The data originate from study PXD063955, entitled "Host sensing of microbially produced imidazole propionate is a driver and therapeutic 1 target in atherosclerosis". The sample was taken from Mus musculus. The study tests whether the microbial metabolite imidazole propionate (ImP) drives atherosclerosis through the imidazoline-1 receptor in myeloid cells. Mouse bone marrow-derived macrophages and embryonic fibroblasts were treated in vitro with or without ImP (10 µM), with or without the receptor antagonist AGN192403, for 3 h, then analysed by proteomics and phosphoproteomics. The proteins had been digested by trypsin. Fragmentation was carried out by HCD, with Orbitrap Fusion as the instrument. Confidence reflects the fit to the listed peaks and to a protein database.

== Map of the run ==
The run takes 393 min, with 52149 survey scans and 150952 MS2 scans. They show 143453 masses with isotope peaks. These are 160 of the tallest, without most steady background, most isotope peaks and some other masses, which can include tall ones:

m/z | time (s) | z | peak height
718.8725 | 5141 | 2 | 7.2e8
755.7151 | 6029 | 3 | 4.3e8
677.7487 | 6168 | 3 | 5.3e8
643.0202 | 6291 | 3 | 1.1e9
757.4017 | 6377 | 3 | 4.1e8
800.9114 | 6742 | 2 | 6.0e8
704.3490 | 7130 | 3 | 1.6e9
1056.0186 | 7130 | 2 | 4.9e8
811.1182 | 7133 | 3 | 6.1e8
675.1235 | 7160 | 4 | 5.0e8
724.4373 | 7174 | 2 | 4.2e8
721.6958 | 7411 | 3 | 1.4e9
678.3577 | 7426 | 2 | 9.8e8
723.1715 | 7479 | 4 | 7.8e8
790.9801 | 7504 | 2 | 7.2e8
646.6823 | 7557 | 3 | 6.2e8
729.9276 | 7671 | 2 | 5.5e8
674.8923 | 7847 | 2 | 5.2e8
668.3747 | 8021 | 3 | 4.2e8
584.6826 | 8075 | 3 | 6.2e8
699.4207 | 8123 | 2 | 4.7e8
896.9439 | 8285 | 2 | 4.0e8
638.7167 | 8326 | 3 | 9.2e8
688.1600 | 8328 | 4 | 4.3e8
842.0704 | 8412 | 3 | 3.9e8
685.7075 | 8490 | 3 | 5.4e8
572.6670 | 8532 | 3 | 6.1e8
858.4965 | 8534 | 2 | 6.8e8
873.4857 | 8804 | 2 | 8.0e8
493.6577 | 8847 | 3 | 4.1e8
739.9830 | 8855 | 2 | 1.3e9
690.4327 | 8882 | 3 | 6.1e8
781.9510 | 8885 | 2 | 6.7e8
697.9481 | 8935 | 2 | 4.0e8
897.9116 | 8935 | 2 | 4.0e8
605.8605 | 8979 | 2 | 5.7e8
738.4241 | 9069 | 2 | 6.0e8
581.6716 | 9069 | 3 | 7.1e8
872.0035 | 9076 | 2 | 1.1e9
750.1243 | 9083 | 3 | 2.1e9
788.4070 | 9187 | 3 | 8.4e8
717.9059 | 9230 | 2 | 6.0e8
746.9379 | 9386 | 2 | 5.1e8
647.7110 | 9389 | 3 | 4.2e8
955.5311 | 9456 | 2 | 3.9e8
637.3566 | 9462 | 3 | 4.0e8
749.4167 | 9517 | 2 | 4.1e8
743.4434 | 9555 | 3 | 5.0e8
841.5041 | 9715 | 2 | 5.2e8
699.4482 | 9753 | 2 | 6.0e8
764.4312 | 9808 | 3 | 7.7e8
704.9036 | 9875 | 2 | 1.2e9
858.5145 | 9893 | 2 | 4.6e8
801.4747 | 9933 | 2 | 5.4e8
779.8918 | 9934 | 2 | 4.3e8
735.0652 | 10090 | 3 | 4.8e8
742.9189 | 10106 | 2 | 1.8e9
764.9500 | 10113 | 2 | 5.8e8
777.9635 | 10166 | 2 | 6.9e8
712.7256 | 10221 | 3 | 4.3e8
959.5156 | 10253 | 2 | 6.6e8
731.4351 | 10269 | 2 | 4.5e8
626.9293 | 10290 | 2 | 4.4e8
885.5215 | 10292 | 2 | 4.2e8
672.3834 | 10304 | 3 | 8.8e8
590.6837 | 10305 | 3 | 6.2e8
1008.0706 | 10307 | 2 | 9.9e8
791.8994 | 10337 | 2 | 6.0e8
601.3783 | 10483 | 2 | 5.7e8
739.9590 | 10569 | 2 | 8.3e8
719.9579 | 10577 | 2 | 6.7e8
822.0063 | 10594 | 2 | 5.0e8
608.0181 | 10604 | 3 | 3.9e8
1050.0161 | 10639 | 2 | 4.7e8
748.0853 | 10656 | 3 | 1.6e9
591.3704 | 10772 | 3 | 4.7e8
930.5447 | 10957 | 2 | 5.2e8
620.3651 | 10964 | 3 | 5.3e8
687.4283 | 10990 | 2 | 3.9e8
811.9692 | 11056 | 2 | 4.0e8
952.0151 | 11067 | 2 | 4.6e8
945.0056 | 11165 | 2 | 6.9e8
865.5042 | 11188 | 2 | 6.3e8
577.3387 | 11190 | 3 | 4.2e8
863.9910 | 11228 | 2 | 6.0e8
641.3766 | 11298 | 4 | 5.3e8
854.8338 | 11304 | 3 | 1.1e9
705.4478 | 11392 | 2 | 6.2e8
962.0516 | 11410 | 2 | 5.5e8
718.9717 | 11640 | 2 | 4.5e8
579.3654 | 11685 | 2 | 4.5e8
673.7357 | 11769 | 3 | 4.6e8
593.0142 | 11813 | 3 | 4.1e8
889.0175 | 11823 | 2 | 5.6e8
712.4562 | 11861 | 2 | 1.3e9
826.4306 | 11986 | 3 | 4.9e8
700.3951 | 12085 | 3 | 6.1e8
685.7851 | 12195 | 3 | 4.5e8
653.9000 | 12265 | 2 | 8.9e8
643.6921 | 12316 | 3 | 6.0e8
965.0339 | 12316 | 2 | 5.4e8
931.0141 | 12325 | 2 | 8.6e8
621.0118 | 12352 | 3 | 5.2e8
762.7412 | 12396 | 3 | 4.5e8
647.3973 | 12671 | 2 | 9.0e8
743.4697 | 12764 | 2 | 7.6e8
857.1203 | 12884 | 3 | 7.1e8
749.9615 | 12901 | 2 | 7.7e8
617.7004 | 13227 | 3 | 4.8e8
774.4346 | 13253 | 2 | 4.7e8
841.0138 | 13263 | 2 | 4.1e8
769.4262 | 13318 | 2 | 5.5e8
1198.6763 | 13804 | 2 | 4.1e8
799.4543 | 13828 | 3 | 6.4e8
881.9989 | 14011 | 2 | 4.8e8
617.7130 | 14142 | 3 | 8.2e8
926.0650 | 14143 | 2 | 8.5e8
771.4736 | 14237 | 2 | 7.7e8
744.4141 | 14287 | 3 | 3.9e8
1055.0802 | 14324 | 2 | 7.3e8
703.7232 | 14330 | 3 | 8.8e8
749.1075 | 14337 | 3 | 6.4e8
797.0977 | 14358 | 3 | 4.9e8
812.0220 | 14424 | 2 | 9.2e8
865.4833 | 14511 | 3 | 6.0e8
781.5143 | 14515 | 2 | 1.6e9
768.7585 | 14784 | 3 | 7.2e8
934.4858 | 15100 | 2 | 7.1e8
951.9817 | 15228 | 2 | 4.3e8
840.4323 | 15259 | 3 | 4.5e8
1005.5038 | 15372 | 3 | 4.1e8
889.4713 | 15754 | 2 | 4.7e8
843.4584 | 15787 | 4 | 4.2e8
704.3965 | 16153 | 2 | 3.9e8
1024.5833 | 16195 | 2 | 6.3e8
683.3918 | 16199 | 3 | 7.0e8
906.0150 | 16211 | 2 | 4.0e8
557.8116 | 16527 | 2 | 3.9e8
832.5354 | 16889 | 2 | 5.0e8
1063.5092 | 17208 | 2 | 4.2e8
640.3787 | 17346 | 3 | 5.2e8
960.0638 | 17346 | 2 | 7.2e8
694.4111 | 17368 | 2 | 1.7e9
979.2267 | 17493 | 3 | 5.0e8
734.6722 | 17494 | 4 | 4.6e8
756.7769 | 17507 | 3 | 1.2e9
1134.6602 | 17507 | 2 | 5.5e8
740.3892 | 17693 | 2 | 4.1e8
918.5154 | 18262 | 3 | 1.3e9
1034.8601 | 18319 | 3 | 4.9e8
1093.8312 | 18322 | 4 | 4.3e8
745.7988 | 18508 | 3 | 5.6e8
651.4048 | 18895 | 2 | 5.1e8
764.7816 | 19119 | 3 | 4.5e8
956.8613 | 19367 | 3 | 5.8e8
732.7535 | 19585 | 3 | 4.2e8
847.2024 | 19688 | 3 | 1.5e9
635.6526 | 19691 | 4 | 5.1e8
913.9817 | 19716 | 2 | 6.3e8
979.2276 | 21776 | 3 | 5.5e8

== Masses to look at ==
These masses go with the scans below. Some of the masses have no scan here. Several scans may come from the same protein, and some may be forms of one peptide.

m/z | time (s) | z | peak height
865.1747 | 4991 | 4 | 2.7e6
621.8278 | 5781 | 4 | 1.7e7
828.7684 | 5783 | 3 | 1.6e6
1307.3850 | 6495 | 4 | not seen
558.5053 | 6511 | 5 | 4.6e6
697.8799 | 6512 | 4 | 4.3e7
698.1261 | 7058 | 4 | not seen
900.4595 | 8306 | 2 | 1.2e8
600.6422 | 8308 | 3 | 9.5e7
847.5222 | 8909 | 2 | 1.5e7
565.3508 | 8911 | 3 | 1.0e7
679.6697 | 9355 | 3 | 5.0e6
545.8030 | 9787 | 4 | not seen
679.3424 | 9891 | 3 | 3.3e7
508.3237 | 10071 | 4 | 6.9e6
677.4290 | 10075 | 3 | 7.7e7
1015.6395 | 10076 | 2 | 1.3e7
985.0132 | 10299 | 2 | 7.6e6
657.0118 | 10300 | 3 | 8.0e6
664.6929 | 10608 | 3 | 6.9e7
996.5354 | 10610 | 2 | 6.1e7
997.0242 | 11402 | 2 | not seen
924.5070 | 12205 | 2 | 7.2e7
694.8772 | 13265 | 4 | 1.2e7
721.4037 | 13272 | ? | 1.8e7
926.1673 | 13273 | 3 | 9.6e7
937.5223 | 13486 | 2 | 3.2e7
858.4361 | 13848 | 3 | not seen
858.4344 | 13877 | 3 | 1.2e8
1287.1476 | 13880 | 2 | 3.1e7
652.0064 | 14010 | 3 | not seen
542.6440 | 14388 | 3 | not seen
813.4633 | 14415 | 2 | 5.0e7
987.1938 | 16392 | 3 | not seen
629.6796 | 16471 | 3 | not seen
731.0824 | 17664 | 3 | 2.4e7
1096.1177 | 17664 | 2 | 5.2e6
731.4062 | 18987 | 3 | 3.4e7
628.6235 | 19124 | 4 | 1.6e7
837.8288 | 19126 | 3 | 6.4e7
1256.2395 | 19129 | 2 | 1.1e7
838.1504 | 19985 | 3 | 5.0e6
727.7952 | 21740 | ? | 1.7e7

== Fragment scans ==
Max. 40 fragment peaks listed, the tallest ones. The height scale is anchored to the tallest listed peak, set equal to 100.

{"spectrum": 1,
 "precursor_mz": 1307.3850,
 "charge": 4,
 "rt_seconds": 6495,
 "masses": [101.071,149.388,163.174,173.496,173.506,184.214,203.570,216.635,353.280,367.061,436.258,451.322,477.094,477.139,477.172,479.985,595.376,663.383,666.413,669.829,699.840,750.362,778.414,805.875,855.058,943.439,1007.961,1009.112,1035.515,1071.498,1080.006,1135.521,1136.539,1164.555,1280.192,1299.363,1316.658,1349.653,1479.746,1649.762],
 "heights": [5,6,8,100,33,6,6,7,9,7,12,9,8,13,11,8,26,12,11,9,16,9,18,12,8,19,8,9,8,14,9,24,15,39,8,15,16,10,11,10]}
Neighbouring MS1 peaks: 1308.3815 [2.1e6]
Best candidate: (tmtpro)-MQVDQEEPHTEEQQQQPQTPAENK(tmtpro)AESEEMETSQAGSK(tmtpro)
Est. probability: 90%
Protein: Heat shock 70 kDa protein 4 (Hspa4, Q61316)
Peak labels:
  101.071 immonium Q
  436.258 b1
  451.322 y1
  595.376 y3
  663.383 b3
  666.413 y4
  699.840 b9++
  750.362 b10++
  778.414 b4
  805.875 b11-H2O++
  943.439 b13++
  1035.515 b6
  1071.498 b15++
  1135.521 b16++
  1164.555 b7

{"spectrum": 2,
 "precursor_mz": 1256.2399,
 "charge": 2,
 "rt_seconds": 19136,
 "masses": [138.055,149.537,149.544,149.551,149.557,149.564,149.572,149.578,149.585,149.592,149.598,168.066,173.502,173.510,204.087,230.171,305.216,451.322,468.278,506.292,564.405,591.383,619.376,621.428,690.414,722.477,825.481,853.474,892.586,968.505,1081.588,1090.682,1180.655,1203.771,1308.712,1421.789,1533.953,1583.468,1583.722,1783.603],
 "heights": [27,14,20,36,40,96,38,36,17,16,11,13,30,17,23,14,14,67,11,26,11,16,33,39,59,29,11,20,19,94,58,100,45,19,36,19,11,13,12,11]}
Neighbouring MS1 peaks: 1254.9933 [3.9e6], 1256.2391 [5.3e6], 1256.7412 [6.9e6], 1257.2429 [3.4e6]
Best candidate: (tmtpro)-SNLAYDIVQLPTGLTGIK(tmtpro)
Est. probability: 99%
Protein: Heat shock 70 kDa protein 4 (Hspa4, Q61316)
Peak labels:
  305.216 intact tag
  451.322 y1
  506.292 b2
  564.405 y2
  591.383 a3
  619.376 b3
  621.428 y3
  690.414 b4
  722.477 y4
  825.481 a5
  853.474 b5
  892.586 y6
  968.505 b6
  1081.588 b7
  1090.682 y8
  1180.655 b8
  1203.771 y9
  1308.712 b9
  1421.789 b10

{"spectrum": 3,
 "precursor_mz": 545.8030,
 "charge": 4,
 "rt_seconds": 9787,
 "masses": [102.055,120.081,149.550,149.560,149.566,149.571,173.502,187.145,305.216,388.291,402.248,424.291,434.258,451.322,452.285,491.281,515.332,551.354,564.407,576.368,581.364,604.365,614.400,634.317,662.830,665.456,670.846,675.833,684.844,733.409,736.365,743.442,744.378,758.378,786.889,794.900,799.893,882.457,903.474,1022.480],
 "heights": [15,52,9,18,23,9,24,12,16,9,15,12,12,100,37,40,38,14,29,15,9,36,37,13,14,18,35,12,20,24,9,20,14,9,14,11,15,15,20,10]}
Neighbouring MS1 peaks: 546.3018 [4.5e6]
Best candidate: (tmtpro)-FVSEDDRNTFTLK(tmtpro)
Est. probability: 99%
Protein: Heat shock 70 kDa protein 4 (Hspa4, Q61316)
Peak labels:
  102.055 immonium E
  120.081 immonium F
  305.216 intact tag
  424.291 a1
  451.322 y1
  452.285 b1
  551.354 b2
  564.407 y2
  634.317 b8++
  665.456 y3
  675.833 b9-H2O++
  684.844 b9++
  758.378 b10++
  799.893 b11-H2O++
  882.457 b5
Likely co-fragmented peptide: (tmtpro)-EGIEC(cam)EVINLR (3+), giving y3 402.248, b2 491.281, y4 515.332, b3 604.365, y5 614.400, b4 733.409, y6 743.442, y7 903.474, b6 1022.480

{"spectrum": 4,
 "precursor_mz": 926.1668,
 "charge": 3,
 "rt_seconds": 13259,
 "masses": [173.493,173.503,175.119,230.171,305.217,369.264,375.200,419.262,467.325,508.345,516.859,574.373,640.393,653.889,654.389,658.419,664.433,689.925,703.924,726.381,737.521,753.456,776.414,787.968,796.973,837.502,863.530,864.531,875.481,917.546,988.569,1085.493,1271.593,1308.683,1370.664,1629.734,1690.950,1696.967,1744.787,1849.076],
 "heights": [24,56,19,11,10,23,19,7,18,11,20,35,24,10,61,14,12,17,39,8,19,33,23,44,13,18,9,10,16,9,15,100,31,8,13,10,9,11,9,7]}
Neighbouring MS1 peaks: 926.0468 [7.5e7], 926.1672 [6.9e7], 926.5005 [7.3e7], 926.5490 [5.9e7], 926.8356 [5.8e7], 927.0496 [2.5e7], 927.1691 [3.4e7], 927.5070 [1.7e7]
Best candidate: (tmtpro)-K(tmtpro)PVVDC(cam)VVSVPSFYTDAER
Est. probability: 99%
Protein: Heat shock 70 kDa protein 4 (Hspa4, Q61316)
Peak labels:
  175.119 y1
  305.217 intact tag
  369.264 b1++
  375.200 y3
  467.325 b3++
  508.345 b4-NH3++
  516.859 b4++
  574.373 b5++
  654.389 b6++
  703.924 b7++
  737.521 b1
  753.456 b8++
  787.968 b9-H2O++
  796.973 b9++
  837.502 b10-H2O++
  1085.493 y9
  1271.593 y11
  1370.664 y12
  1744.787 y15

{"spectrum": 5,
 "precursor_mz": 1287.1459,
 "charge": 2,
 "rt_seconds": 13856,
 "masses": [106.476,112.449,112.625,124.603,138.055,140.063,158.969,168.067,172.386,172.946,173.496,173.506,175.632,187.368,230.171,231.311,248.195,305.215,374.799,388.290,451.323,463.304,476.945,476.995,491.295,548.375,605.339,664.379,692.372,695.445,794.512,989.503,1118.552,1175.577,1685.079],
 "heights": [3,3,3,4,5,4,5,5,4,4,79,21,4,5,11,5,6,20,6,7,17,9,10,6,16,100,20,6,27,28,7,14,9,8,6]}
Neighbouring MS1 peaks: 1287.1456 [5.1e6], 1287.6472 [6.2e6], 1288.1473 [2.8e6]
Best candidate: (tmtpro)-WNSPAEEGLSDC(cam)EVFPK(tmtpro)
Est. probability: 99%
Protein: Heat shock 70 kDa protein 4 (Hspa4, Q61316)
Peak labels:
  305.215 intact tag
  451.323 y1
  463.304 a1
  491.295 b1
  548.375 y2
  605.339 b2
  664.379 a3
  692.372 b3
  695.445 y3
  794.512 y4
  989.503 b6
  1118.552 b7
  1175.577 b8

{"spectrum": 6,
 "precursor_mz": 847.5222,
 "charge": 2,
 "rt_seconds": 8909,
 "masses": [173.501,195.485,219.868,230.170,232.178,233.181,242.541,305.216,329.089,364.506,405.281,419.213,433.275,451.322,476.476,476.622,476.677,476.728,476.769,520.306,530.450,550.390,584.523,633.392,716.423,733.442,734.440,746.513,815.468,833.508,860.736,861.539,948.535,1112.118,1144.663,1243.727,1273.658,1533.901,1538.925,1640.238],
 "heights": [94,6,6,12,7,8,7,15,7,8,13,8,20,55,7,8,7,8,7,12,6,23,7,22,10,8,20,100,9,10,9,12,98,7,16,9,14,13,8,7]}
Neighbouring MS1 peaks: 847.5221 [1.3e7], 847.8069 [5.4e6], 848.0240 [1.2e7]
Best candidate: (tmtpro)-QSLTVDPVVK(tmtpro)
Est. probability: 99%
Protein: Heat shock 70 kDa protein 4 (Hspa4, Q61316)
Peak labels:
  305.216 intact tag
  405.281 a1
  433.275 b1
  451.322 y1
  520.306 b2
  550.390 y2
  633.392 b3
  716.423 b4-H2O
  734.440 b4
  746.513 y4
  833.508 b5
  861.539 y5
  948.535 b6
  1144.663 b8
  1243.727 b9

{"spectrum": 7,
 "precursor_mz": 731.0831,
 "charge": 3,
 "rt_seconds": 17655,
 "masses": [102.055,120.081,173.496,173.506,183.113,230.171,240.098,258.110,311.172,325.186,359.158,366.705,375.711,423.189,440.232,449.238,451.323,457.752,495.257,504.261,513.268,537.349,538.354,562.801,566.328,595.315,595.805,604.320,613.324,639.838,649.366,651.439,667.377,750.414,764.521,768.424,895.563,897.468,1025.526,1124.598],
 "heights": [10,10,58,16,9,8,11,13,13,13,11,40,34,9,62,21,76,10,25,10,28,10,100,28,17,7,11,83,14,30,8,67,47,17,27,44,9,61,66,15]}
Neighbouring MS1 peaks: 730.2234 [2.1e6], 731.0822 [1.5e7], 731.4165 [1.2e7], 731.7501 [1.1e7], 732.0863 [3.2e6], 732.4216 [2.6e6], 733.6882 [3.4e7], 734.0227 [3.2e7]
Best candidate: (tmtpro)-NFTTEQVTAMLLSK(tmtpro)
Est. probability: 99%
Protein: Heat shock 70 kDa protein 4 (Hspa4, Q61316)
Peak labels:
  102.055 immonium E
  120.081 immonium F
  240.098 int. EQ-H2O
  258.110 int. EQ
  359.158 int. TEQ
  451.323 y1
  538.354 y2
  566.328 b2
  649.366 b3-H2O
  651.439 y3
  667.377 b3
  750.414 b4-H2O
  764.521 y4
  768.424 b4
  895.563 y5
  897.468 b5
  1025.526 b6
  1124.598 b7

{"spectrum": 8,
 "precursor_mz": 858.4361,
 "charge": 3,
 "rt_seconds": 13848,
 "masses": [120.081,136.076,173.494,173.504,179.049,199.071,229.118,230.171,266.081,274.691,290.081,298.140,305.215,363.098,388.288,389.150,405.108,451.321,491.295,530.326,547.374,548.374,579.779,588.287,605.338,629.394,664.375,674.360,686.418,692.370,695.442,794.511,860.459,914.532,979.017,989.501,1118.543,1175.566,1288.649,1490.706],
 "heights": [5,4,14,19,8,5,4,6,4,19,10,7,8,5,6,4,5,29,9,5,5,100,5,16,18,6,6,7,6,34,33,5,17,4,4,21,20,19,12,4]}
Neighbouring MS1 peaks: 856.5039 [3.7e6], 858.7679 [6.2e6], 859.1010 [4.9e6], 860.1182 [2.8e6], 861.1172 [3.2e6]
Same neutral mass as scan 5, in a different charge state and at about the same time. The peaks in common include that scan's b3, b6, b7, b8, y1, y2, y3 and y4.
Best candidate: (tmtpro)-WNSPAEEGLSDC(cam)EVFPK(tmtpro)
Est. probability: 99%
Protein: Heat shock 70 kDa protein 4 (Hspa4, Q61316)
Peak labels:
  120.081 immonium F
  229.118 int. EV
  274.691 y2++
  290.081 int. C(cam)E
  298.140 int. PAE
  305.215 intact tag
  363.098 int. SDC(cam)
  389.150 int. C(cam)EV
  405.108 int. DC(cam)E
  451.321 y1
  491.295 b1
  548.374 y2
  605.338 b2
  664.375 a3
  674.360 b3-H2O
  692.370 b3
  695.442 y3
  794.511 y4
  860.459 b5
  989.501 b6
  1118.543 b7
  1175.566 b8
  1288.649 b9
  1490.706 b11

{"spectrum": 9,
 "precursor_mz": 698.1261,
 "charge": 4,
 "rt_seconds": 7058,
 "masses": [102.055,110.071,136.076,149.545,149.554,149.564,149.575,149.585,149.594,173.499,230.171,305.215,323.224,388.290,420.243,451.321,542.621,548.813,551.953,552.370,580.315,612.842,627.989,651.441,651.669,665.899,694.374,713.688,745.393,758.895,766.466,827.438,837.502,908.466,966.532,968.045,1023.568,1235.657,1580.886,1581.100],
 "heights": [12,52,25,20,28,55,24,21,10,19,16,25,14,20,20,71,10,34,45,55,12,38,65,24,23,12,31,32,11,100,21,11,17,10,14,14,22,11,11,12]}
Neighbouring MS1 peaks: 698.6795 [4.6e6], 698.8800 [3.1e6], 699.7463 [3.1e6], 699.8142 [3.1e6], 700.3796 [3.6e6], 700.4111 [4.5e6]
Best candidate: (tmtpro)-N(deam)K(tmtpro)EDQYEHLDAADVTK(tmtpro)
Est. probability: 99%
Protein: Heat shock 70 kDa protein 4 (Hspa4, Q61316)
Peak labels:
  102.055 immonium E
  110.071 immonium H
  136.076 immonium Y
  305.215 intact tag
  420.243 b1
  451.321 y1
  548.813 b4++
  551.953 b8+++
  552.370 y2
  612.842 b5++
  627.989 b10+++
  651.441 y3
  651.669 b11+++
  694.374 b6++
  713.688 b13+++
  758.895 b7++
  766.466 y4
  837.502 y5
  1023.568 y7

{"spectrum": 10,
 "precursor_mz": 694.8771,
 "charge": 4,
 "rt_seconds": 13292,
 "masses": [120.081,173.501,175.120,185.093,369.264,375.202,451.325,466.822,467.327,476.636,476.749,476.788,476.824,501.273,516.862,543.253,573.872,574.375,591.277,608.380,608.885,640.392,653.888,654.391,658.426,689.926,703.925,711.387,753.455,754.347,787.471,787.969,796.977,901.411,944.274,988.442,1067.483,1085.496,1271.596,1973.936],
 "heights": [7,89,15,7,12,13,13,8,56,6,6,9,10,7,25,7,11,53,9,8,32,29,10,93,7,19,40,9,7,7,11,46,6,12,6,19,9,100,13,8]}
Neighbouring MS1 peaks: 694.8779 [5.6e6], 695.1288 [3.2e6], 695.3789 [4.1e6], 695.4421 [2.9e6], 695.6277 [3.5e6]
Same neutral mass as scan 4, in a different charge state. The peaks in common include scan 4's b6++, b7++, b8++, b9++, y1, y3, y9 and y11.
Best candidate: (tmtpro)-K(tmtpro)PVVDC(cam)VVSVPSFYTDAER
Est. probability: 99%
Protein: Heat shock 70 kDa protein 4 (Hspa4, Q61316)
Peak labels:
  120.081 immonium F
  175.120 y1
  185.093 int. PS
  369.264 b1++
  375.202 y3
  467.327 b3++
  516.862 b4++
  543.253 y9++
  574.375 b5++
  591.277 y5
  654.391 b6++
  703.925 b7++
  753.455 b8++
  754.347 y6
  787.969 b9-H2O++
  796.977 b9++
  901.411 y7
  988.442 y8
  1067.483 y9-H2O
  1085.496 y9
  1271.596 y11

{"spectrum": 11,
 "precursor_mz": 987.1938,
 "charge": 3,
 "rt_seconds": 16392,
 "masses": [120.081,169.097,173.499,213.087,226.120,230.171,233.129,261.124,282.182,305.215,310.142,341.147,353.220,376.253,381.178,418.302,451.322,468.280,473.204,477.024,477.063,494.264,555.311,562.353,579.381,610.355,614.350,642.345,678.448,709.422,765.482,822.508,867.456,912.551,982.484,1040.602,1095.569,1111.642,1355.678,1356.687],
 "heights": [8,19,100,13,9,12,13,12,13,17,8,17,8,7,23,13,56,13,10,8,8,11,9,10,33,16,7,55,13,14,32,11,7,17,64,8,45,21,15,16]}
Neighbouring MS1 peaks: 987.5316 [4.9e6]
Best candidate: (tmtpro)-YSSPQDLPYPDPAIAQFSVQK(tmtpro)
Est. probability: 99%
Protein: Heat shock 70 kDa protein 4 (Hspa4, Q61316)
Peak labels:
  120.081 immonium F
  169.097 int. PA
  213.087 int. PD
  226.120 int. PQ
  233.129 int. PY-CO
  261.124 int. PY
  282.182 int. PAI
  305.215 intact tag
  310.142 int. PDP
  341.147 int. PQD
  353.220 int. PAIA
  381.178 int. PDPA
  451.322 y1
  468.280 b1
  473.204 int. PYPD
  494.264 int. PDPAI
  555.311 b2
  562.353 y2-NH3
  579.381 y2
  614.350 a3
  642.345 b3
  678.448 y3
  765.482 y4
  867.456 b5
  912.551 y5
  982.484 b6
  1040.602 y6
  1095.569 b7
  1111.642 y7
  1355.678 b9
  1356.687 b9 isotope

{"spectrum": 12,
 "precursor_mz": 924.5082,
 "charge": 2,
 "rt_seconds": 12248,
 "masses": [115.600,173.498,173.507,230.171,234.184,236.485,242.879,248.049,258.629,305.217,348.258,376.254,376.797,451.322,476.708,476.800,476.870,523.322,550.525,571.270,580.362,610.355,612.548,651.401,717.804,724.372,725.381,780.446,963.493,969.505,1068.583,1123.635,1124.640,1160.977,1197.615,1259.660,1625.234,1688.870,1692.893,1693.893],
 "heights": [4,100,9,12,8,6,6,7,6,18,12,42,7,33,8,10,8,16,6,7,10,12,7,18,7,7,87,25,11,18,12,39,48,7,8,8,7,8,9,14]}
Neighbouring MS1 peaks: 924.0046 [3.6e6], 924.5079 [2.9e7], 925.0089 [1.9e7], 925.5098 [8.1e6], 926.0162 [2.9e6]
Best candidate: (tmtpro)-AFSDPFVEAEK(tmtpro)
Est. probability: 99%
Protein: Heat shock 70 kDa protein 4 (Hspa4, Q61316)
Peak labels:
  305.217 intact tag
  348.258 a1
  376.254 b1
  451.322 y1
  523.322 b2
  580.362 y2
  610.355 b3
  651.401 y3
  725.381 b4
  780.446 y4
  969.505 b6
  1123.635 y7
  1124.640 y7 isotope
  1197.615 b8

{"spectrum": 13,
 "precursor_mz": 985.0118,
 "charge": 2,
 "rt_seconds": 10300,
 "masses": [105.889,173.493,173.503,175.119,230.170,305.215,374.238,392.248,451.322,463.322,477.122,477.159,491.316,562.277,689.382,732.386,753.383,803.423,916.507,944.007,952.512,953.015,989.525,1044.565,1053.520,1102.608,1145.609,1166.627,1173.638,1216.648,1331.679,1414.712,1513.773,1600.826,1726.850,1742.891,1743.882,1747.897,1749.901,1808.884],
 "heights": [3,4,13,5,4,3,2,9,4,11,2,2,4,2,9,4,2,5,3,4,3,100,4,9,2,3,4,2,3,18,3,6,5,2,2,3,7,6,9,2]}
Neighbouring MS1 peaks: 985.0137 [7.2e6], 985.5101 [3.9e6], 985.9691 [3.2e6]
Best candidate: (tmtpro)-SVM(ox)DATQIAGLNC(cam)LR
Est. probability: 99%
Protein: Heat shock 70 kDa protein 4 (Hspa4, Q61316)
Peak labels:
  175.119 y1
  305.215 intact tag
  392.248 b1
  463.322 a2
  491.316 b2
  562.277 y4
  689.382 b4-CH4SO
  732.386 y6
  753.383 b4
  803.423 y7
  916.507 y8
  953.015 prec-CH4SO++
  989.525 b7-CH4SO
  1044.565 y9
  1053.520 b7
  1102.608 b8-CH4SO
  1145.609 y10
  1216.648 y11
  1331.679 y12
  1414.712 y13-CH4SO

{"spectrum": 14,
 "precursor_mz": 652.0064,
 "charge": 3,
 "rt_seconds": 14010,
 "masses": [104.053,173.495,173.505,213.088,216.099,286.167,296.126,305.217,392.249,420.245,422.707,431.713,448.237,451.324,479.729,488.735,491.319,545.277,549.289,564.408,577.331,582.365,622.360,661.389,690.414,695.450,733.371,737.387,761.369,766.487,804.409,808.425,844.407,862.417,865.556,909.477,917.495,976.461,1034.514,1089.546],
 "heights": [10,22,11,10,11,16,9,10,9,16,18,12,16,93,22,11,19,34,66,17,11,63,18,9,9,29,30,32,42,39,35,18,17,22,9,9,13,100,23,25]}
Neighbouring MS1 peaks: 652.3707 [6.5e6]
Best candidate: (tmtpro)-SVMDATQIAGLN(deam)C(cam)LR
Est. probability: 95%
Protein: Heat shock 70 kDa protein 4 (Hspa4, Q61316)
Peak labels:
  104.053 immonium M
  305.217 intact tag
  392.249 b1
  448.237 y3
  491.319 b2
  622.360 b3
  733.371 y6
  737.387 b4
  804.409 y7
  808.425 b5
  909.477 b6
  917.495 y8

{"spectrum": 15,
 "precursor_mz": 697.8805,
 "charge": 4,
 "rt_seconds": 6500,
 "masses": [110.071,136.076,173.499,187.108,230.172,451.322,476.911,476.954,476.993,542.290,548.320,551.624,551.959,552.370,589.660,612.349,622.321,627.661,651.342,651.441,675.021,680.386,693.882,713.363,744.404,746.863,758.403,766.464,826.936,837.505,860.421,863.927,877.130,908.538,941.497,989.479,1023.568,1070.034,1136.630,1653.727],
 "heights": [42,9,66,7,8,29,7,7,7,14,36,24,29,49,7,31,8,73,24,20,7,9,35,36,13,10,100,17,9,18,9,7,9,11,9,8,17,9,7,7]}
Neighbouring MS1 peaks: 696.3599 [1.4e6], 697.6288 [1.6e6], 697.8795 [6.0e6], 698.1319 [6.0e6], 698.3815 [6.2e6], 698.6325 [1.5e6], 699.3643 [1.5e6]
Against scan 9, the neutral mass is about 0.98 Da lighter. The peaks in common include scan 9's y1, y2, y3, y4, y5 and y7. Shifted by that mass, divided by the ion's charge: scan 9's b4++ to 548.320, b5++ to 612.349, b6++ to 693.882, b7++ to 758.403, b8+++ to 551.624.
Best candidate: (tmtpro)-NK(tmtpro)EDQYEHLDAADVTK(tmtpro)
Est. probability: 99%
Protein: Heat shock 70 kDa protein 4 (Hspa4, Q61316)
Peak labels:
  110.071 immonium H
  136.076 immonium Y
  451.322 y1
  548.320 b4++
  551.624 b8+++
  551.959 b8+++ isotope
  552.370 y2
  612.349 b5++
  627.661 b10+++
  651.342 b11+++
  651.441 y3
  675.021 b12+++
  693.882 b6++
  713.363 b13+++
  758.403 b7++
  766.464 y4
  826.936 b8++
  837.505 y5
  908.538 y6
  1023.568 y7

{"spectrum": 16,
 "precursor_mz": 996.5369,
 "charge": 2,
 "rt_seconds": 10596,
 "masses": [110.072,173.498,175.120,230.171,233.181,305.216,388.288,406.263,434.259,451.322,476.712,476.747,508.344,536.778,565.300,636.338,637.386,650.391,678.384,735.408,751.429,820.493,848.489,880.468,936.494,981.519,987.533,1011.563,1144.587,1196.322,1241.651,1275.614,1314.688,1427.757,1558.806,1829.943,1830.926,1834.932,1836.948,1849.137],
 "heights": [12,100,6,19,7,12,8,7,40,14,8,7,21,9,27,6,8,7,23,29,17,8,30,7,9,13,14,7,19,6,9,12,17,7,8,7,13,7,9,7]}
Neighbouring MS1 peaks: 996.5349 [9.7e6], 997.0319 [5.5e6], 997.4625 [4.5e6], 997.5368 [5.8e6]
Best candidate: (tmtpro)-EMLGLYTENEGK(tmtpro)
Est. probability: 99%
Protein: a variant or close relative of Heat shock 70 kDa protein 4 (Hspa4, Q61316)
Peak labels:
  305.216 intact tag
  406.263 a1
  434.259 b1
  451.322 y1
  508.344 y2
  565.300 b2
  637.386 y3
  650.391 a3
  678.384 b3
  735.408 b4
  751.429 y4
  820.493 a5
  848.489 b5
  880.468 y5
  981.519 y6
  987.533 prec-H2O++
  1011.563 b6
  1144.587 y7
  1241.651 b8
  1314.688 y9
  1558.806 y11

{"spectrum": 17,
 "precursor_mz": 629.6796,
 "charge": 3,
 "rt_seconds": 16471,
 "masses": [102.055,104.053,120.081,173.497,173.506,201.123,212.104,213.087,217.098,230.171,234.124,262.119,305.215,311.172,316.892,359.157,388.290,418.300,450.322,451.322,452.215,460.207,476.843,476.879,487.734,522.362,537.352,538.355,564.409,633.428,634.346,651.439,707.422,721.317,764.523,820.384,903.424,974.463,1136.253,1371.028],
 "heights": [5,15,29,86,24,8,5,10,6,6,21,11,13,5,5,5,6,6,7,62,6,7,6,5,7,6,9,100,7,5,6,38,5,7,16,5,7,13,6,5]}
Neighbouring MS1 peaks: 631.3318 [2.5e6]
Relative to scan 7, the neutral mass is about 304.21 Da lighter. The peaks in common include scan 7's y1, y2, y3 and y4. Shifted by that mass: scan 7's b2 to 262.119, b6 to 721.317, b7 to 820.384.
Best candidate: NFTTEQVTAMLLSK(tmtpro)
Est. probability: 99%
Protein: Heat shock 70 kDa protein 4 (Hspa4, Q61316)
Peak labels:
  102.055 immonium E
  104.053 immonium M
  120.081 immonium F
  201.123 int. VT
  234.124 a2
  262.119 b2
  305.215 intact tag
  359.157 int. TEQ
  451.322 y1
  460.207 int. TTEQ
  538.355 y2
  633.428 y3-H2O
  651.439 y3
  721.317 b6
  764.523 y4
  820.384 b7
  903.424 b8-H2O
  974.463 b9-H2O

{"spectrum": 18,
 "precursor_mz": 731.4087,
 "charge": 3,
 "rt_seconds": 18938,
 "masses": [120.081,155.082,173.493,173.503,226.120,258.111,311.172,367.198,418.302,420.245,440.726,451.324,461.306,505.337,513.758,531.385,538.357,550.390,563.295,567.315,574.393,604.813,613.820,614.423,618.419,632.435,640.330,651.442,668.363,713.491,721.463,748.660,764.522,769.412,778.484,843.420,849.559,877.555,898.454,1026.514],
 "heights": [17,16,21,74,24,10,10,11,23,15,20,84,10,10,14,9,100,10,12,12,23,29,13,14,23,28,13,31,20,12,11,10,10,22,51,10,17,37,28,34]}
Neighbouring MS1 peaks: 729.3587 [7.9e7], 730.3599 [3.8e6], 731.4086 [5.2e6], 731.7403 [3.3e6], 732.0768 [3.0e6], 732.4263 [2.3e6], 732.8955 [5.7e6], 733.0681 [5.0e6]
Relative to scan 7, the neutral mass is about 0.98 Da heavier. Shared peaks include that scan's y1, y2, y3 and y4. Shifted by that mass: scan 7's b2 to 567.315, b3 to 668.363, b4 to 769.412, b5 to 898.454, b6 to 1026.514.
Best candidate: (tmtpro)-N(deam)FTTEQVTAMLLSK(tmtpro)
Est. probability: 99%
Protein: Heat shock 70 kDa protein 4 (Hspa4, Q61316)
Peak labels:
  120.081 immonium F
  258.111 int. EQ
  420.245 b1
  451.324 y1
  538.357 y2
  567.315 b2
  651.442 y3
  668.363 b3
  764.522 y4
  769.412 b4
  877.555 y5-H2O
  898.454 b5
  1026.514 b6

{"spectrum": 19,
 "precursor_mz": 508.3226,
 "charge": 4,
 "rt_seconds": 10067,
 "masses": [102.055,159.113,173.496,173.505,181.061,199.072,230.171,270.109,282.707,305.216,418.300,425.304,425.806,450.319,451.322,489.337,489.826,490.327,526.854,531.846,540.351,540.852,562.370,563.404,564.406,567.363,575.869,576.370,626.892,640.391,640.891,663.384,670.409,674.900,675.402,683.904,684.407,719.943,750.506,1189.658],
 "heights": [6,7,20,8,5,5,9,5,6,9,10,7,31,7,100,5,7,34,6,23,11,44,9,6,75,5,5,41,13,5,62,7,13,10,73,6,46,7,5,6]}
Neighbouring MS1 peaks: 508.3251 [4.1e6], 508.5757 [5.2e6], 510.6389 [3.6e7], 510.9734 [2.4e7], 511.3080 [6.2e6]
Best candidate: (tmtpro)-LK(tmtpro)ETAESVLK(tmtpro)
Est. probability: 99%
Protein: Heat shock 70 kDa protein 4 (Hspa4, Q61316)
Peak labels:
  102.055 immonium E
  282.707 y2++
  305.216 intact tag
  418.300 b1
  425.806 b2++
  451.322 y1
  490.327 b3++
  531.846 b4-H2O++
  540.852 b4++
  564.406 y2
  567.363 b5-H2O++
  576.370 b5++
  640.891 b6++
  675.402 b7-H2O++
  684.407 b7++
  750.506 y4

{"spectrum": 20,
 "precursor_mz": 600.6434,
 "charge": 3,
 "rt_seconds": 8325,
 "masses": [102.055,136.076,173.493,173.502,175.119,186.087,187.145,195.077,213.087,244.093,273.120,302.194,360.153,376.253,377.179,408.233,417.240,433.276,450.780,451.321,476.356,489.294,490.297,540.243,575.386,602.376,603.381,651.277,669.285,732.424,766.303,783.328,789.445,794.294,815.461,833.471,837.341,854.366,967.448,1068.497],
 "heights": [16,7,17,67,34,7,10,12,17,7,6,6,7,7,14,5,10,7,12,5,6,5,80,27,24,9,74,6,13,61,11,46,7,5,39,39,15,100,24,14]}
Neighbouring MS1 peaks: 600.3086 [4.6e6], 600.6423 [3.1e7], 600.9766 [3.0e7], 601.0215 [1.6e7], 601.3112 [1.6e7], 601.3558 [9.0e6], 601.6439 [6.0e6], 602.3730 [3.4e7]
Best candidate: (tmtpro)-AGGIETIANEYSDR
Est. probability: 99%
Protein: Heat shock 70 kDa protein 4 (Hspa4, Q61316)
Peak labels:
  102.055 immonium E
  136.076 immonium Y
  175.119 y1
  186.087 int. AN
  244.093 int. NE
  273.120 y2-NH3
  360.153 y3-NH3
  376.253 b1
  377.179 y3
  433.276 b2
  490.297 b3
  540.243 y4
  575.386 a4
  603.381 b4
  651.277 y5-H2O
  669.285 y5
  732.424 b5
  766.303 y6-NH3
  783.328 y6
  815.461 b6-H2O
  833.471 b6
  837.341 y7-NH3
  854.366 y7
  967.448 y8
  1068.497 y9

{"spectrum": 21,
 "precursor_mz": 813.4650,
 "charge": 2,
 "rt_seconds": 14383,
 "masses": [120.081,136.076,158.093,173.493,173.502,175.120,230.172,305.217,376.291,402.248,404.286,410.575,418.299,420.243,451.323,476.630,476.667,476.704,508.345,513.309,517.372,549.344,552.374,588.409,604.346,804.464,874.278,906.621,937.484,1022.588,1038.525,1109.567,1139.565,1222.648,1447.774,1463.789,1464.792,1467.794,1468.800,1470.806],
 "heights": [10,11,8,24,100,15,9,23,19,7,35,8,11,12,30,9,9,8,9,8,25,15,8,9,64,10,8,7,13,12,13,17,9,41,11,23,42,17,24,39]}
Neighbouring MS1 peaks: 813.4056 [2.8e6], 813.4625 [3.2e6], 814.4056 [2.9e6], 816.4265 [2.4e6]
Best candidate: (tmtpro)-VLATAFDTTLGGR
Est. probability: 99%
Protein: Heat shock 70 kDa protein 4 (Hspa4, Q61316)
Peak labels:
  120.081 immonium F
  158.093 y1-NH3
  175.120 y1
  305.217 intact tag
  376.291 a1
  402.248 y4
  404.286 b1
  517.372 b2
  588.409 b3
  604.346 y6
  804.464 prec-H2O++
  937.484 y9
  1022.588 b7
  1038.525 y10
  1109.567 y11
  1222.648 y12

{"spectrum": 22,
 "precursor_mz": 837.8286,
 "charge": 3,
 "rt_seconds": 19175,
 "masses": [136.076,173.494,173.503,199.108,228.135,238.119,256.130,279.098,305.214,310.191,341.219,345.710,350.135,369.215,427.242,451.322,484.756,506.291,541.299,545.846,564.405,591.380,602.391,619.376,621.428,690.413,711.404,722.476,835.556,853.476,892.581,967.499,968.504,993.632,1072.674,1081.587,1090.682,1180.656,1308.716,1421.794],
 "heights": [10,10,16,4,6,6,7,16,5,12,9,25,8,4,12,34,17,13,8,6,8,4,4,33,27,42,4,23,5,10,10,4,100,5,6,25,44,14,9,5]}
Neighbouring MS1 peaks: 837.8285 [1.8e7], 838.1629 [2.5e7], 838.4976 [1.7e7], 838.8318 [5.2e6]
The same neutral mass as scan 2, at another charge. Shared peaks include that scan's b9, b10, y1, y2, y3, y4, y6 and y8.
Best candidate: (tmtpro)-SNLAYDIVQLPTGLTGIK(tmtpro)
Est. probability: 99%
Protein: Heat shock 70 kDa protein 4 (Hspa4, Q61316)
Peak labels:
  136.076 immonium Y
  199.108 int. PT
  228.135 int. NL
  238.119 int. PTG-H2O
  256.130 int. PTG
  279.098 int. YD
  305.214 intact tag
  341.219 int. IVQ
  350.135 int. AYD
  369.215 int. LPTG
  451.322 y1
  506.291 b2
  545.846 y8++
  564.405 y2
  591.380 a3
  602.391 y9++
  619.376 b3
  621.428 y3
  690.413 b4
  722.476 y4
  835.556 y5
  853.476 b5
  892.581 y6
  968.504 b6
  993.632 y7
  1072.674 y8-H2O
  1081.587 b7
  1090.682 y8
  1180.656 b8
  1308.716 b9
  1421.794 b10

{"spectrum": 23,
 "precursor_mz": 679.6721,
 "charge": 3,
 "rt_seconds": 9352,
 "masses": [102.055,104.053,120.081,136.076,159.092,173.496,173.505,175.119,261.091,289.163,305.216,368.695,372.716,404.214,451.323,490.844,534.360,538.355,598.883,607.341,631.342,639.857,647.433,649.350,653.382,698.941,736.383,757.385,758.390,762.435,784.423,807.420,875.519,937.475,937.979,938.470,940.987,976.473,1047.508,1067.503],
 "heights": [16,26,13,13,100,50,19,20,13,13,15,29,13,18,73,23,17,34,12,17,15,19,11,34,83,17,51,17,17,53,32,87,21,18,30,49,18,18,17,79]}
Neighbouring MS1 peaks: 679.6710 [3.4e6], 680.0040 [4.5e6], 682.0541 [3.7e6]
Best candidate: (tmtpro)-STNEAMEWMN(deam)SK(tmtpro)
Est. probability: 99%
Protein: Heat shock 70 kDa protein 4 (Hspa4, Q61316)
Peak labels:
  102.055 immonium E
  104.053 immonium M
  159.092 immonium W
  261.091 int. ME
  305.216 intact tag
  451.323 y1
  538.355 y2
  607.341 b3
  653.382 y3
  736.383 b4
  784.423 y4
  807.420 b5
  938.470 b6
  1067.503 b7

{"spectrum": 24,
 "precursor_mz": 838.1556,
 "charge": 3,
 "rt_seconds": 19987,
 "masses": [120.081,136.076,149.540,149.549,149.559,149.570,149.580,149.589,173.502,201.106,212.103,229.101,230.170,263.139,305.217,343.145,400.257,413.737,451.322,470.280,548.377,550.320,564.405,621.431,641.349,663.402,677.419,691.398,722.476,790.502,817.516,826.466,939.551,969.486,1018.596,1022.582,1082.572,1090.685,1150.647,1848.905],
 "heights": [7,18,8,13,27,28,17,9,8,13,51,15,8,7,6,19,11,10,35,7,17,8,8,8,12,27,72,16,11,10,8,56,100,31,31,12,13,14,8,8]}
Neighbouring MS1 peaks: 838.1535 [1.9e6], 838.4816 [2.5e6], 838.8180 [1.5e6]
Relative to scan 2, this peptide measures about 0.98 Da heavier. Recurring here: that scan's y1, y2, y3, y4 and y8. Moved by the same mass: that scan's b4 to 691.398, b6 to 969.486, b7 to 1082.572.
Best candidate: (tmtpro)-SN(deam)LAYDIVQLPTGLTGIK(tmtpro)
Est. probability: 85%
Protein: Heat shock 70 kDa protein 4 (Hspa4, Q61316)
Peak labels:
  136.076 immonium Y
  305.217 intact tag
  451.322 y1
  564.405 y2
  621.431 y3
  663.402 a4
  691.398 b4
  722.476 y4
  969.486 b6
  1082.572 b7
  1090.685 y8

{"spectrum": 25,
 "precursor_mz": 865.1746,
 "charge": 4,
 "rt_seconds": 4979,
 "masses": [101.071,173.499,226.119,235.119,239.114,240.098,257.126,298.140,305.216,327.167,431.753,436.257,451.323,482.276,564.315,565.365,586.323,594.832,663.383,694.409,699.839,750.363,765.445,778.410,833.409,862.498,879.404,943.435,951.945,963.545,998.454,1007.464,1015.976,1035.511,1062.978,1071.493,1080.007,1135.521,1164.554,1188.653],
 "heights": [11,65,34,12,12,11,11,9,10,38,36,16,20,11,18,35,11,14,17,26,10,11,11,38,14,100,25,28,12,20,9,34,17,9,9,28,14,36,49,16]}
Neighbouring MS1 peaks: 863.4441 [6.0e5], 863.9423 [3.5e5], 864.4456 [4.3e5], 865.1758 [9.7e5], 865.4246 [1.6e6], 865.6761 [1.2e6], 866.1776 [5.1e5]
Relative to scan 1, the neutral mass is about 1768.84 Da lighter. The peaks in common include scan 1's b6, b7, b9++, b10++, b13++, b15++, b16++ and y1.
Best candidate: (tmtpro)-MQVDQEEPHTEEQQQQPQTPAENK(tmtpro)
Est. probability: 99%
Protein: Heat shock 70 kDa protein 4 (Hspa4, Q61316)
Peak labels:
  101.071 immonium Q
  226.119 int. QP
  235.119 int. PH
  239.114 int. HT
  257.126 int. QQ
  298.140 int. PAE
  305.216 intact tag
  327.167 int. PQT
  431.753 y5++
  436.257 b1
  451.323 y1
  482.276 y6++
  564.315 b2
  565.365 y2
  586.323 y8-NH3++
  594.832 y8++
  663.383 b3
  694.409 y3
  699.839 b9++
  750.363 b10++
  765.445 y4
  778.410 b4
  862.498 y5
  879.404 b12++
  943.435 b13++
  963.545 y6
  998.454 b14-H2O++
  1007.464 b14++
  1035.511 b6
  1062.978 b15-NH3++
  1071.493 b15++
  1135.521 b16++
  1164.554 b7
  1188.653 y8

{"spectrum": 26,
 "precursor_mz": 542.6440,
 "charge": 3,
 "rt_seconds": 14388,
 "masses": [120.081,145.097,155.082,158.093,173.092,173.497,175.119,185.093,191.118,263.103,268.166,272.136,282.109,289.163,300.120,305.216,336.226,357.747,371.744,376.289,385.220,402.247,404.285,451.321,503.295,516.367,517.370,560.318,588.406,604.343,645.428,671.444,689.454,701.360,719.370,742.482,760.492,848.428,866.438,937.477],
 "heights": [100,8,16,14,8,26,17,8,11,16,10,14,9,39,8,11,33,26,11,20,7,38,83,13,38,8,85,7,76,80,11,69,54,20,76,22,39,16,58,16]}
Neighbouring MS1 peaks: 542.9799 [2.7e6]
Same neutral mass as scan 21, in a different charge state and at about the same time. Recurring here: that scan's b1, b2, b3, y1, y4, y6 and y9.
Best candidate: (tmtpro)-VLATAFDTTLGGR
Est. probability: 99%
Protein: Heat shock 70 kDa protein 4 (Hspa4, Q61316)
Peak labels:
  120.081 immonium F
  145.097 int. AT-CO
  155.082 int. AT-H2O
  158.093 y1-NH3
  173.092 int. AT
  175.119 y1
  263.103 int. FD
  272.136 y3-NH3
  289.163 y3
  305.216 intact tag
  376.289 a1
  385.220 y4-NH3
  402.247 y4
  404.285 b1
  503.295 y5
  517.370 b2
  588.406 b3
  604.343 y6
  671.444 b4-H2O
  689.454 b4
  701.360 y7-H2O
  719.370 y7
  742.482 b5-H2O
  760.492 b5
  848.428 y8-H2O
  866.438 y8
  937.477 y9

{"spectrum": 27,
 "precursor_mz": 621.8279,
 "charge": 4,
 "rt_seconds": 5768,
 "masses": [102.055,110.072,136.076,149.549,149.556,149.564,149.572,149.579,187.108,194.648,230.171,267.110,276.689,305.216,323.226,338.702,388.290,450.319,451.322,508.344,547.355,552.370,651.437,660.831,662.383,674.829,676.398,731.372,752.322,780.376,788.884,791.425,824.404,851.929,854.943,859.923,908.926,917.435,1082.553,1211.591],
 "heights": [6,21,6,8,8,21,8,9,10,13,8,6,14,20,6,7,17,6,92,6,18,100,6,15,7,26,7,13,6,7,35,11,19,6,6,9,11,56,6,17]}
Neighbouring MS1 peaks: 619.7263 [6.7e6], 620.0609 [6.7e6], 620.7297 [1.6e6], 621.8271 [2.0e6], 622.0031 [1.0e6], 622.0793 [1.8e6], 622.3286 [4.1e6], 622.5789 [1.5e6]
Relative to scan 15, the neutral mass is about 304.21 Da lighter. The peaks in common include that scan's y1, y2 and y3. Shifted by that mass, divided by the ion's charge: that scan's b8++ to 674.829.
Best candidate: NK(tmtpro)EDQYEHLDAADVTK(tmtpro)
Est. probability: 99%
Protein: Heat shock 70 kDa protein 4 (Hspa4, Q61316)
Peak labels:
  102.055 immonium E
  110.072 immonium H
  136.076 immonium Y
  267.110 int. EH
  276.689 y2++
  305.216 intact tag
  338.702 b3++
  451.322 y1
  547.355 b2
  552.370 y2
  651.437 y3
  674.829 b8++
  676.398 b3
  731.372 b9++
  780.376 b10-NH3++
  788.884 b10++
  791.425 b4
  824.404 b11++
  859.923 b12++
  908.926 b13-NH3++
  917.435 b13++
  1082.553 b6
  1211.591 b7

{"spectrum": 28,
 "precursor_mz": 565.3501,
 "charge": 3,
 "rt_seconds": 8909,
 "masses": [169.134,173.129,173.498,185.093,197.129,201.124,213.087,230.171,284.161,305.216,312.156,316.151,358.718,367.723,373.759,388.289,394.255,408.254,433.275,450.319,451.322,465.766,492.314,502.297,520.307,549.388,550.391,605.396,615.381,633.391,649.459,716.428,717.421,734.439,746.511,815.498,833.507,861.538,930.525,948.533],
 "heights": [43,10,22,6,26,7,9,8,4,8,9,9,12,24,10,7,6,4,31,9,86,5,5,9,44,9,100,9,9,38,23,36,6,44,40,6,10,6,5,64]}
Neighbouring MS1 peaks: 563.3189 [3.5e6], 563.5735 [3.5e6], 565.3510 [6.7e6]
Same neutral mass as scan 6, in a different charge state and at about the same time. The peaks in common include that scan's b3, b4, b5, b6, y1, y2, y4 and y5.
Best candidate: (tmtpro)-QSLTVDPVVK(tmtpro)
Est. probability: 99%
Protein: Heat shock 70 kDa protein 4 (Hspa4, Q61316)
Peak labels:
  169.134 int. PV-CO
  173.129 int. SL-CO
  185.093 int. DP-CO
  197.129 int. PV
  201.124 int. SL
  213.087 int. DP
  305.216 intact tag
  312.156 int. VDP
  316.151 int. TVD
  373.759 y4++
  433.275 b1
  451.322 y1
  492.314 a2
  502.297 b2-H2O
  520.307 b2
  550.391 y2
  605.396 a3
  615.381 b3-H2O
  633.391 b3
  649.459 y3
  716.428 b4-H2O
  734.439 b4
  746.511 y4
  815.498 b5-H2O
  833.507 b5
  861.538 y5
  930.525 b6-H2O
  948.533 b6

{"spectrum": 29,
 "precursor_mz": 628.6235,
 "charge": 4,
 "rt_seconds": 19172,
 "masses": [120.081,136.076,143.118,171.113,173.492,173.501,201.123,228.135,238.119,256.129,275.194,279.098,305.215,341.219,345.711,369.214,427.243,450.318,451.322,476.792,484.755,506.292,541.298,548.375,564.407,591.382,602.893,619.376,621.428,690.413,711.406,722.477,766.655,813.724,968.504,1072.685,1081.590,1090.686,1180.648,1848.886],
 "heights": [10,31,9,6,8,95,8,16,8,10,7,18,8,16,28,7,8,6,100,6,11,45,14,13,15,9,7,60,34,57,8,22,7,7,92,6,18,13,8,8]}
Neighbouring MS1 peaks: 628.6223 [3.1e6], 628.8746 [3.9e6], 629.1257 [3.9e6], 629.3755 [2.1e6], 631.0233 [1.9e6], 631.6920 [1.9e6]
Same neutral mass as scan 2, in a different charge state. Shared peaks include that scan's b6, b7, b8, y1, y2, y3, y4 and y8.
Best candidate: (tmtpro)-SNLAYDIVQLPTGLTGIK(tmtpro)
Est. probability: 99%
Protein: Heat shock 70 kDa protein 4 (Hspa4, Q61316)
Peak labels:
  136.076 immonium Y
  143.118 int. GL-CO
  171.113 int. GL
  228.135 int. NL
  238.119 int. PTG-H2O
  256.129 int. PTG
  279.098 int. YD
  305.215 intact tag
  341.219 int. IVQ
  369.214 int. LPTG
  451.322 y1
  506.292 b2
  564.407 y2
  591.382 a3
  619.376 b3
  621.428 y3
  690.413 b4
  722.477 y4
  968.504 b6
  1081.590 b7
  1090.686 y8
  1180.648 b8

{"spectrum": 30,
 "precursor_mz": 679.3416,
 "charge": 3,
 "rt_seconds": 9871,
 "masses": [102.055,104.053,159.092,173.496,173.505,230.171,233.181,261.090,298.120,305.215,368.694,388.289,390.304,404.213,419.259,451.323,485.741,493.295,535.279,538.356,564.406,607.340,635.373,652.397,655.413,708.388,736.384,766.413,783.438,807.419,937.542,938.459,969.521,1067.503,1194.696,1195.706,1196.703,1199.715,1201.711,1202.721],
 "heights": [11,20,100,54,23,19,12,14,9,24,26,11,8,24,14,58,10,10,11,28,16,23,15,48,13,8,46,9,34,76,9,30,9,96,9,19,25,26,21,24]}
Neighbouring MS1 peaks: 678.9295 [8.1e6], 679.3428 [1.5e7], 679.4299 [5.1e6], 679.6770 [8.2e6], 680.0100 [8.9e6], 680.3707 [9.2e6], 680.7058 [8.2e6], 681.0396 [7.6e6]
Against scan 23, the neutral mass is about 0.99 Da lighter. The peaks in common include that scan's b3, b4, b5, b6, b7, y1 and y2. Moved by the same mass: that scan's y3 to 652.397, y4 to 783.438.
Best candidate: (tmtpro)-STNEAMEWMNSK(tmtpro)
Est. probability: 99%
Protein: Heat shock 70 kDa protein 4 (Hspa4, Q61316)
Peak labels:
  102.055 immonium E
  104.053 immonium M
  159.092 immonium W
  261.090 int. ME
  305.215 intact tag
  451.323 y1
  493.295 b2
  538.356 y2
  607.340 b3
  635.373 y3-NH3
  652.397 y3
  708.388 a4
  736.384 b4
  766.413 y4-NH3
  783.438 y4
  807.419 b5
  938.459 b6
  969.521 y5
  1067.503 b7

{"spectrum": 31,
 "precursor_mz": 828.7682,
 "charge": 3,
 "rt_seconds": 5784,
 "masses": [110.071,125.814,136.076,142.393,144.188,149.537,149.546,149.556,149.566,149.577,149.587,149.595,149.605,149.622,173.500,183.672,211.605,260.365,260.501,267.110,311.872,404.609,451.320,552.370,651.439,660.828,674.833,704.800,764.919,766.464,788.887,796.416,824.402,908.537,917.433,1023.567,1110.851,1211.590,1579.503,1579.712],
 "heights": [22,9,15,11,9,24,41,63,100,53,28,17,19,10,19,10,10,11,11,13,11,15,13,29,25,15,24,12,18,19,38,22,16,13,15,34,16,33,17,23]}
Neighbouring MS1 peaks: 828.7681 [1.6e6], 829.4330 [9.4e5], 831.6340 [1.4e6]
Same neutral mass as scan 27, at another charge and at about the same time. Shared peaks include scan 27's b7, b8++, b10++, b11++, b13++, y1, y2 and y3.
Best candidate: NK(tmtpro)EDQYEHLDAADVTK(tmtpro)
Est. probability: 99%
Protein: Heat shock 70 kDa protein 4 (Hspa4, Q61316)
Peak labels:
  110.071 immonium H
  136.076 immonium Y
  451.320 y1
  552.370 y2
  651.439 y3
  674.833 b8++
  766.464 y4
  788.887 b10++
  824.402 b11++
  908.537 y6
  917.433 b13++
  1023.567 y7
  1211.590 b7

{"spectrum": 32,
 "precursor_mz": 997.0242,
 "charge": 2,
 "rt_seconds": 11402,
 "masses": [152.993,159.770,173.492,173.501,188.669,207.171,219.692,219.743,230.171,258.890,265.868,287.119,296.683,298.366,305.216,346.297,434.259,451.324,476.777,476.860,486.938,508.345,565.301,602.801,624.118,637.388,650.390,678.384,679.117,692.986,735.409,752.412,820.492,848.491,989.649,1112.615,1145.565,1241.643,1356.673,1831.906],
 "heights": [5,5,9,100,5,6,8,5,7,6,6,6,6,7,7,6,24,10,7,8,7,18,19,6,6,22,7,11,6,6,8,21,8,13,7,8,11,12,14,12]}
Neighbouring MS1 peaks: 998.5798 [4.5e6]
Against scan 16, this peptide measures about 0.97 Da heavier. The peaks in common include that scan's b2, b3, b4, b5, b8, y1, y2 and y3. Shifted by that mass: that scan's y4 to 752.412, y7 to 1145.565.
Best candidate: (tmtpro)-EMLGLYTEN(deam)EGK(tmtpro)
Est. probability: 99%
Protein: a variant or close relative of Heat shock 70 kDa protein 4 (Hspa4, Q61316)
Peak labels:
  305.216 intact tag
  434.259 b1
  451.324 y1
  508.345 y2
  565.301 b2
  637.388 y3
  650.390 a3
  678.384 b3
  735.409 b4
  752.412 y4
  820.492 a5
  848.491 b5
  1145.565 y7
  1241.643 b8
  1356.673 b9

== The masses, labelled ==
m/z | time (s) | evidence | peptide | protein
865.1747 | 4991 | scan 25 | (tmtpro)-MQVDQEEPHTEEQQQQPQTPAENK(tmtpro) | Hspa4
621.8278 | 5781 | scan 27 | NK(tmtpro)EDQYEHLDAADVTK(tmtpro) | Hspa4
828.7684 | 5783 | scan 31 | NK(tmtpro)EDQYEHLDAADVTK(tmtpro) | Hspa4
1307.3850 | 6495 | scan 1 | (tmtpro)-MQVDQEEPHTEEQQQQPQTPAENK(tmtpro)AESEEMETSQAGSK(tmtpro) | Hspa4
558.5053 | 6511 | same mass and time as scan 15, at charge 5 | (tmtpro)-NK(tmtpro)EDQYEHLDAADVTK(tmtpro) | Hspa4
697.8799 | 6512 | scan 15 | (tmtpro)-NK(tmtpro)EDQYEHLDAADVTK(tmtpro) | Hspa4
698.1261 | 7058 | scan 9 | (tmtpro)-N(deam)K(tmtpro)EDQYEHLDAADVTK(tmtpro) | Hspa4
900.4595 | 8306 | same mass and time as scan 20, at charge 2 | (tmtpro)-AGGIETIANEYSDR | Hspa4
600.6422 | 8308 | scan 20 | (tmtpro)-AGGIETIANEYSDR | Hspa4
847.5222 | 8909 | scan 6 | (tmtpro)-QSLTVDPVVK(tmtpro) | Hspa4
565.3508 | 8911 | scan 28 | (tmtpro)-QSLTVDPVVK(tmtpro) | Hspa4
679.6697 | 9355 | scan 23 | (tmtpro)-STNEAMEWMN(deam)SK(tmtpro) | Hspa4
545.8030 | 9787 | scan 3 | (tmtpro)-FVSEDDRNTFTLK(tmtpro) | Hspa4
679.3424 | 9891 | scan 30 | (tmtpro)-STNEAMEWMNSK(tmtpro) | Hspa4
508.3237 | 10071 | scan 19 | (tmtpro)-LK(tmtpro)ETAESVLK(tmtpro) | Hspa4
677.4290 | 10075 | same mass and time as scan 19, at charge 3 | (tmtpro)-LK(tmtpro)ETAESVLK(tmtpro) | Hspa4
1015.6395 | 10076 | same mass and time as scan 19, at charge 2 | (tmtpro)-LK(tmtpro)ETAESVLK(tmtpro) | Hspa4
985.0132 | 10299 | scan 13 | (tmtpro)-SVM(ox)DATQIAGLNC(cam)LR | Hspa4
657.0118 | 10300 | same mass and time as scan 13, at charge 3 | (tmtpro)-SVM(ox)DATQIAGLNC(cam)LR | Hspa4
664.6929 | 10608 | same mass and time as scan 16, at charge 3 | (tmtpro)-EMLGLYTENEGK(tmtpro) | a variant or close relative of Hspa4
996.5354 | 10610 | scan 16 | (tmtpro)-EMLGLYTENEGK(tmtpro) | a variant or close relative of Hspa4
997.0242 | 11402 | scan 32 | (tmtpro)-EMLGLYTEN(deam)EGK(tmtpro) | a variant or close relative of Hspa4
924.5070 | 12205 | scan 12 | (tmtpro)-AFSDPFVEAEK(tmtpro) | Hspa4
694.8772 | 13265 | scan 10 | (tmtpro)-K(tmtpro)PVVDC(cam)VVSVPSFYTDAER | Hspa4
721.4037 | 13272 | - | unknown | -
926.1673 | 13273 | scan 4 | (tmtpro)-K(tmtpro)PVVDC(cam)VVSVPSFYTDAER | Hspa4
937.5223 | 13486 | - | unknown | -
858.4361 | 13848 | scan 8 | (tmtpro)-WNSPAEEGLSDC(cam)EVFPK(tmtpro) | Hspa4
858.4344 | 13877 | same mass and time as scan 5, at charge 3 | (tmtpro)-WNSPAEEGLSDC(cam)EVFPK(tmtpro) | Hspa4
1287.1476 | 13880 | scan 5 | (tmtpro)-WNSPAEEGLSDC(cam)EVFPK(tmtpro) | Hspa4
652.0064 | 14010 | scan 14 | (tmtpro)-SVMDATQIAGLN(deam)C(cam)LR | Hspa4
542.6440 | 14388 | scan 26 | (tmtpro)-VLATAFDTTLGGR | Hspa4
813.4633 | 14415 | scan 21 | (tmtpro)-VLATAFDTTLGGR | Hspa4
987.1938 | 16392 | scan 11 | (tmtpro)-YSSPQDLPYPDPAIAQFSVQK(tmtpro) | Hspa4
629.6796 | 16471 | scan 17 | NFTTEQVTAMLLSK(tmtpro) | Hspa4
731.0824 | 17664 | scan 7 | (tmtpro)-NFTTEQVTAMLLSK(tmtpro) | Hspa4
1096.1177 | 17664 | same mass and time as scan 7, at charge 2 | (tmtpro)-NFTTEQVTAMLLSK(tmtpro) | Hspa4
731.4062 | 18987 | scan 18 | (tmtpro)-N(deam)FTTEQVTAMLLSK(tmtpro) | Hspa4
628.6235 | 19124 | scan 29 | (tmtpro)-SNLAYDIVQLPTGLTGIK(tmtpro) | Hspa4
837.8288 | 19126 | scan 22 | (tmtpro)-SNLAYDIVQLPTGLTGIK(tmtpro) | Hspa4
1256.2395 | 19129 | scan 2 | (tmtpro)-SNLAYDIVQLPTGLTGIK(tmtpro) | Hspa4
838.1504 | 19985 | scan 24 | (tmtpro)-SN(deam)LAYDIVQLPTGLTGIK(tmtpro) | Hspa4
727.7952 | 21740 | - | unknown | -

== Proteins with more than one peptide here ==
- Scans 1, 2, 3, 4, 5, 6, 7, 8, 9, 10, 11, 12, 13, 14, 15, 16, 17, 18, 19, 20, 21, 22, 23, 24, 25, 26, 27, 28, 29, 30, 31 and 32: 17 peptides of Heat shock 70 kDa protein 4 (Hspa4, Q61316) or of its close relatives.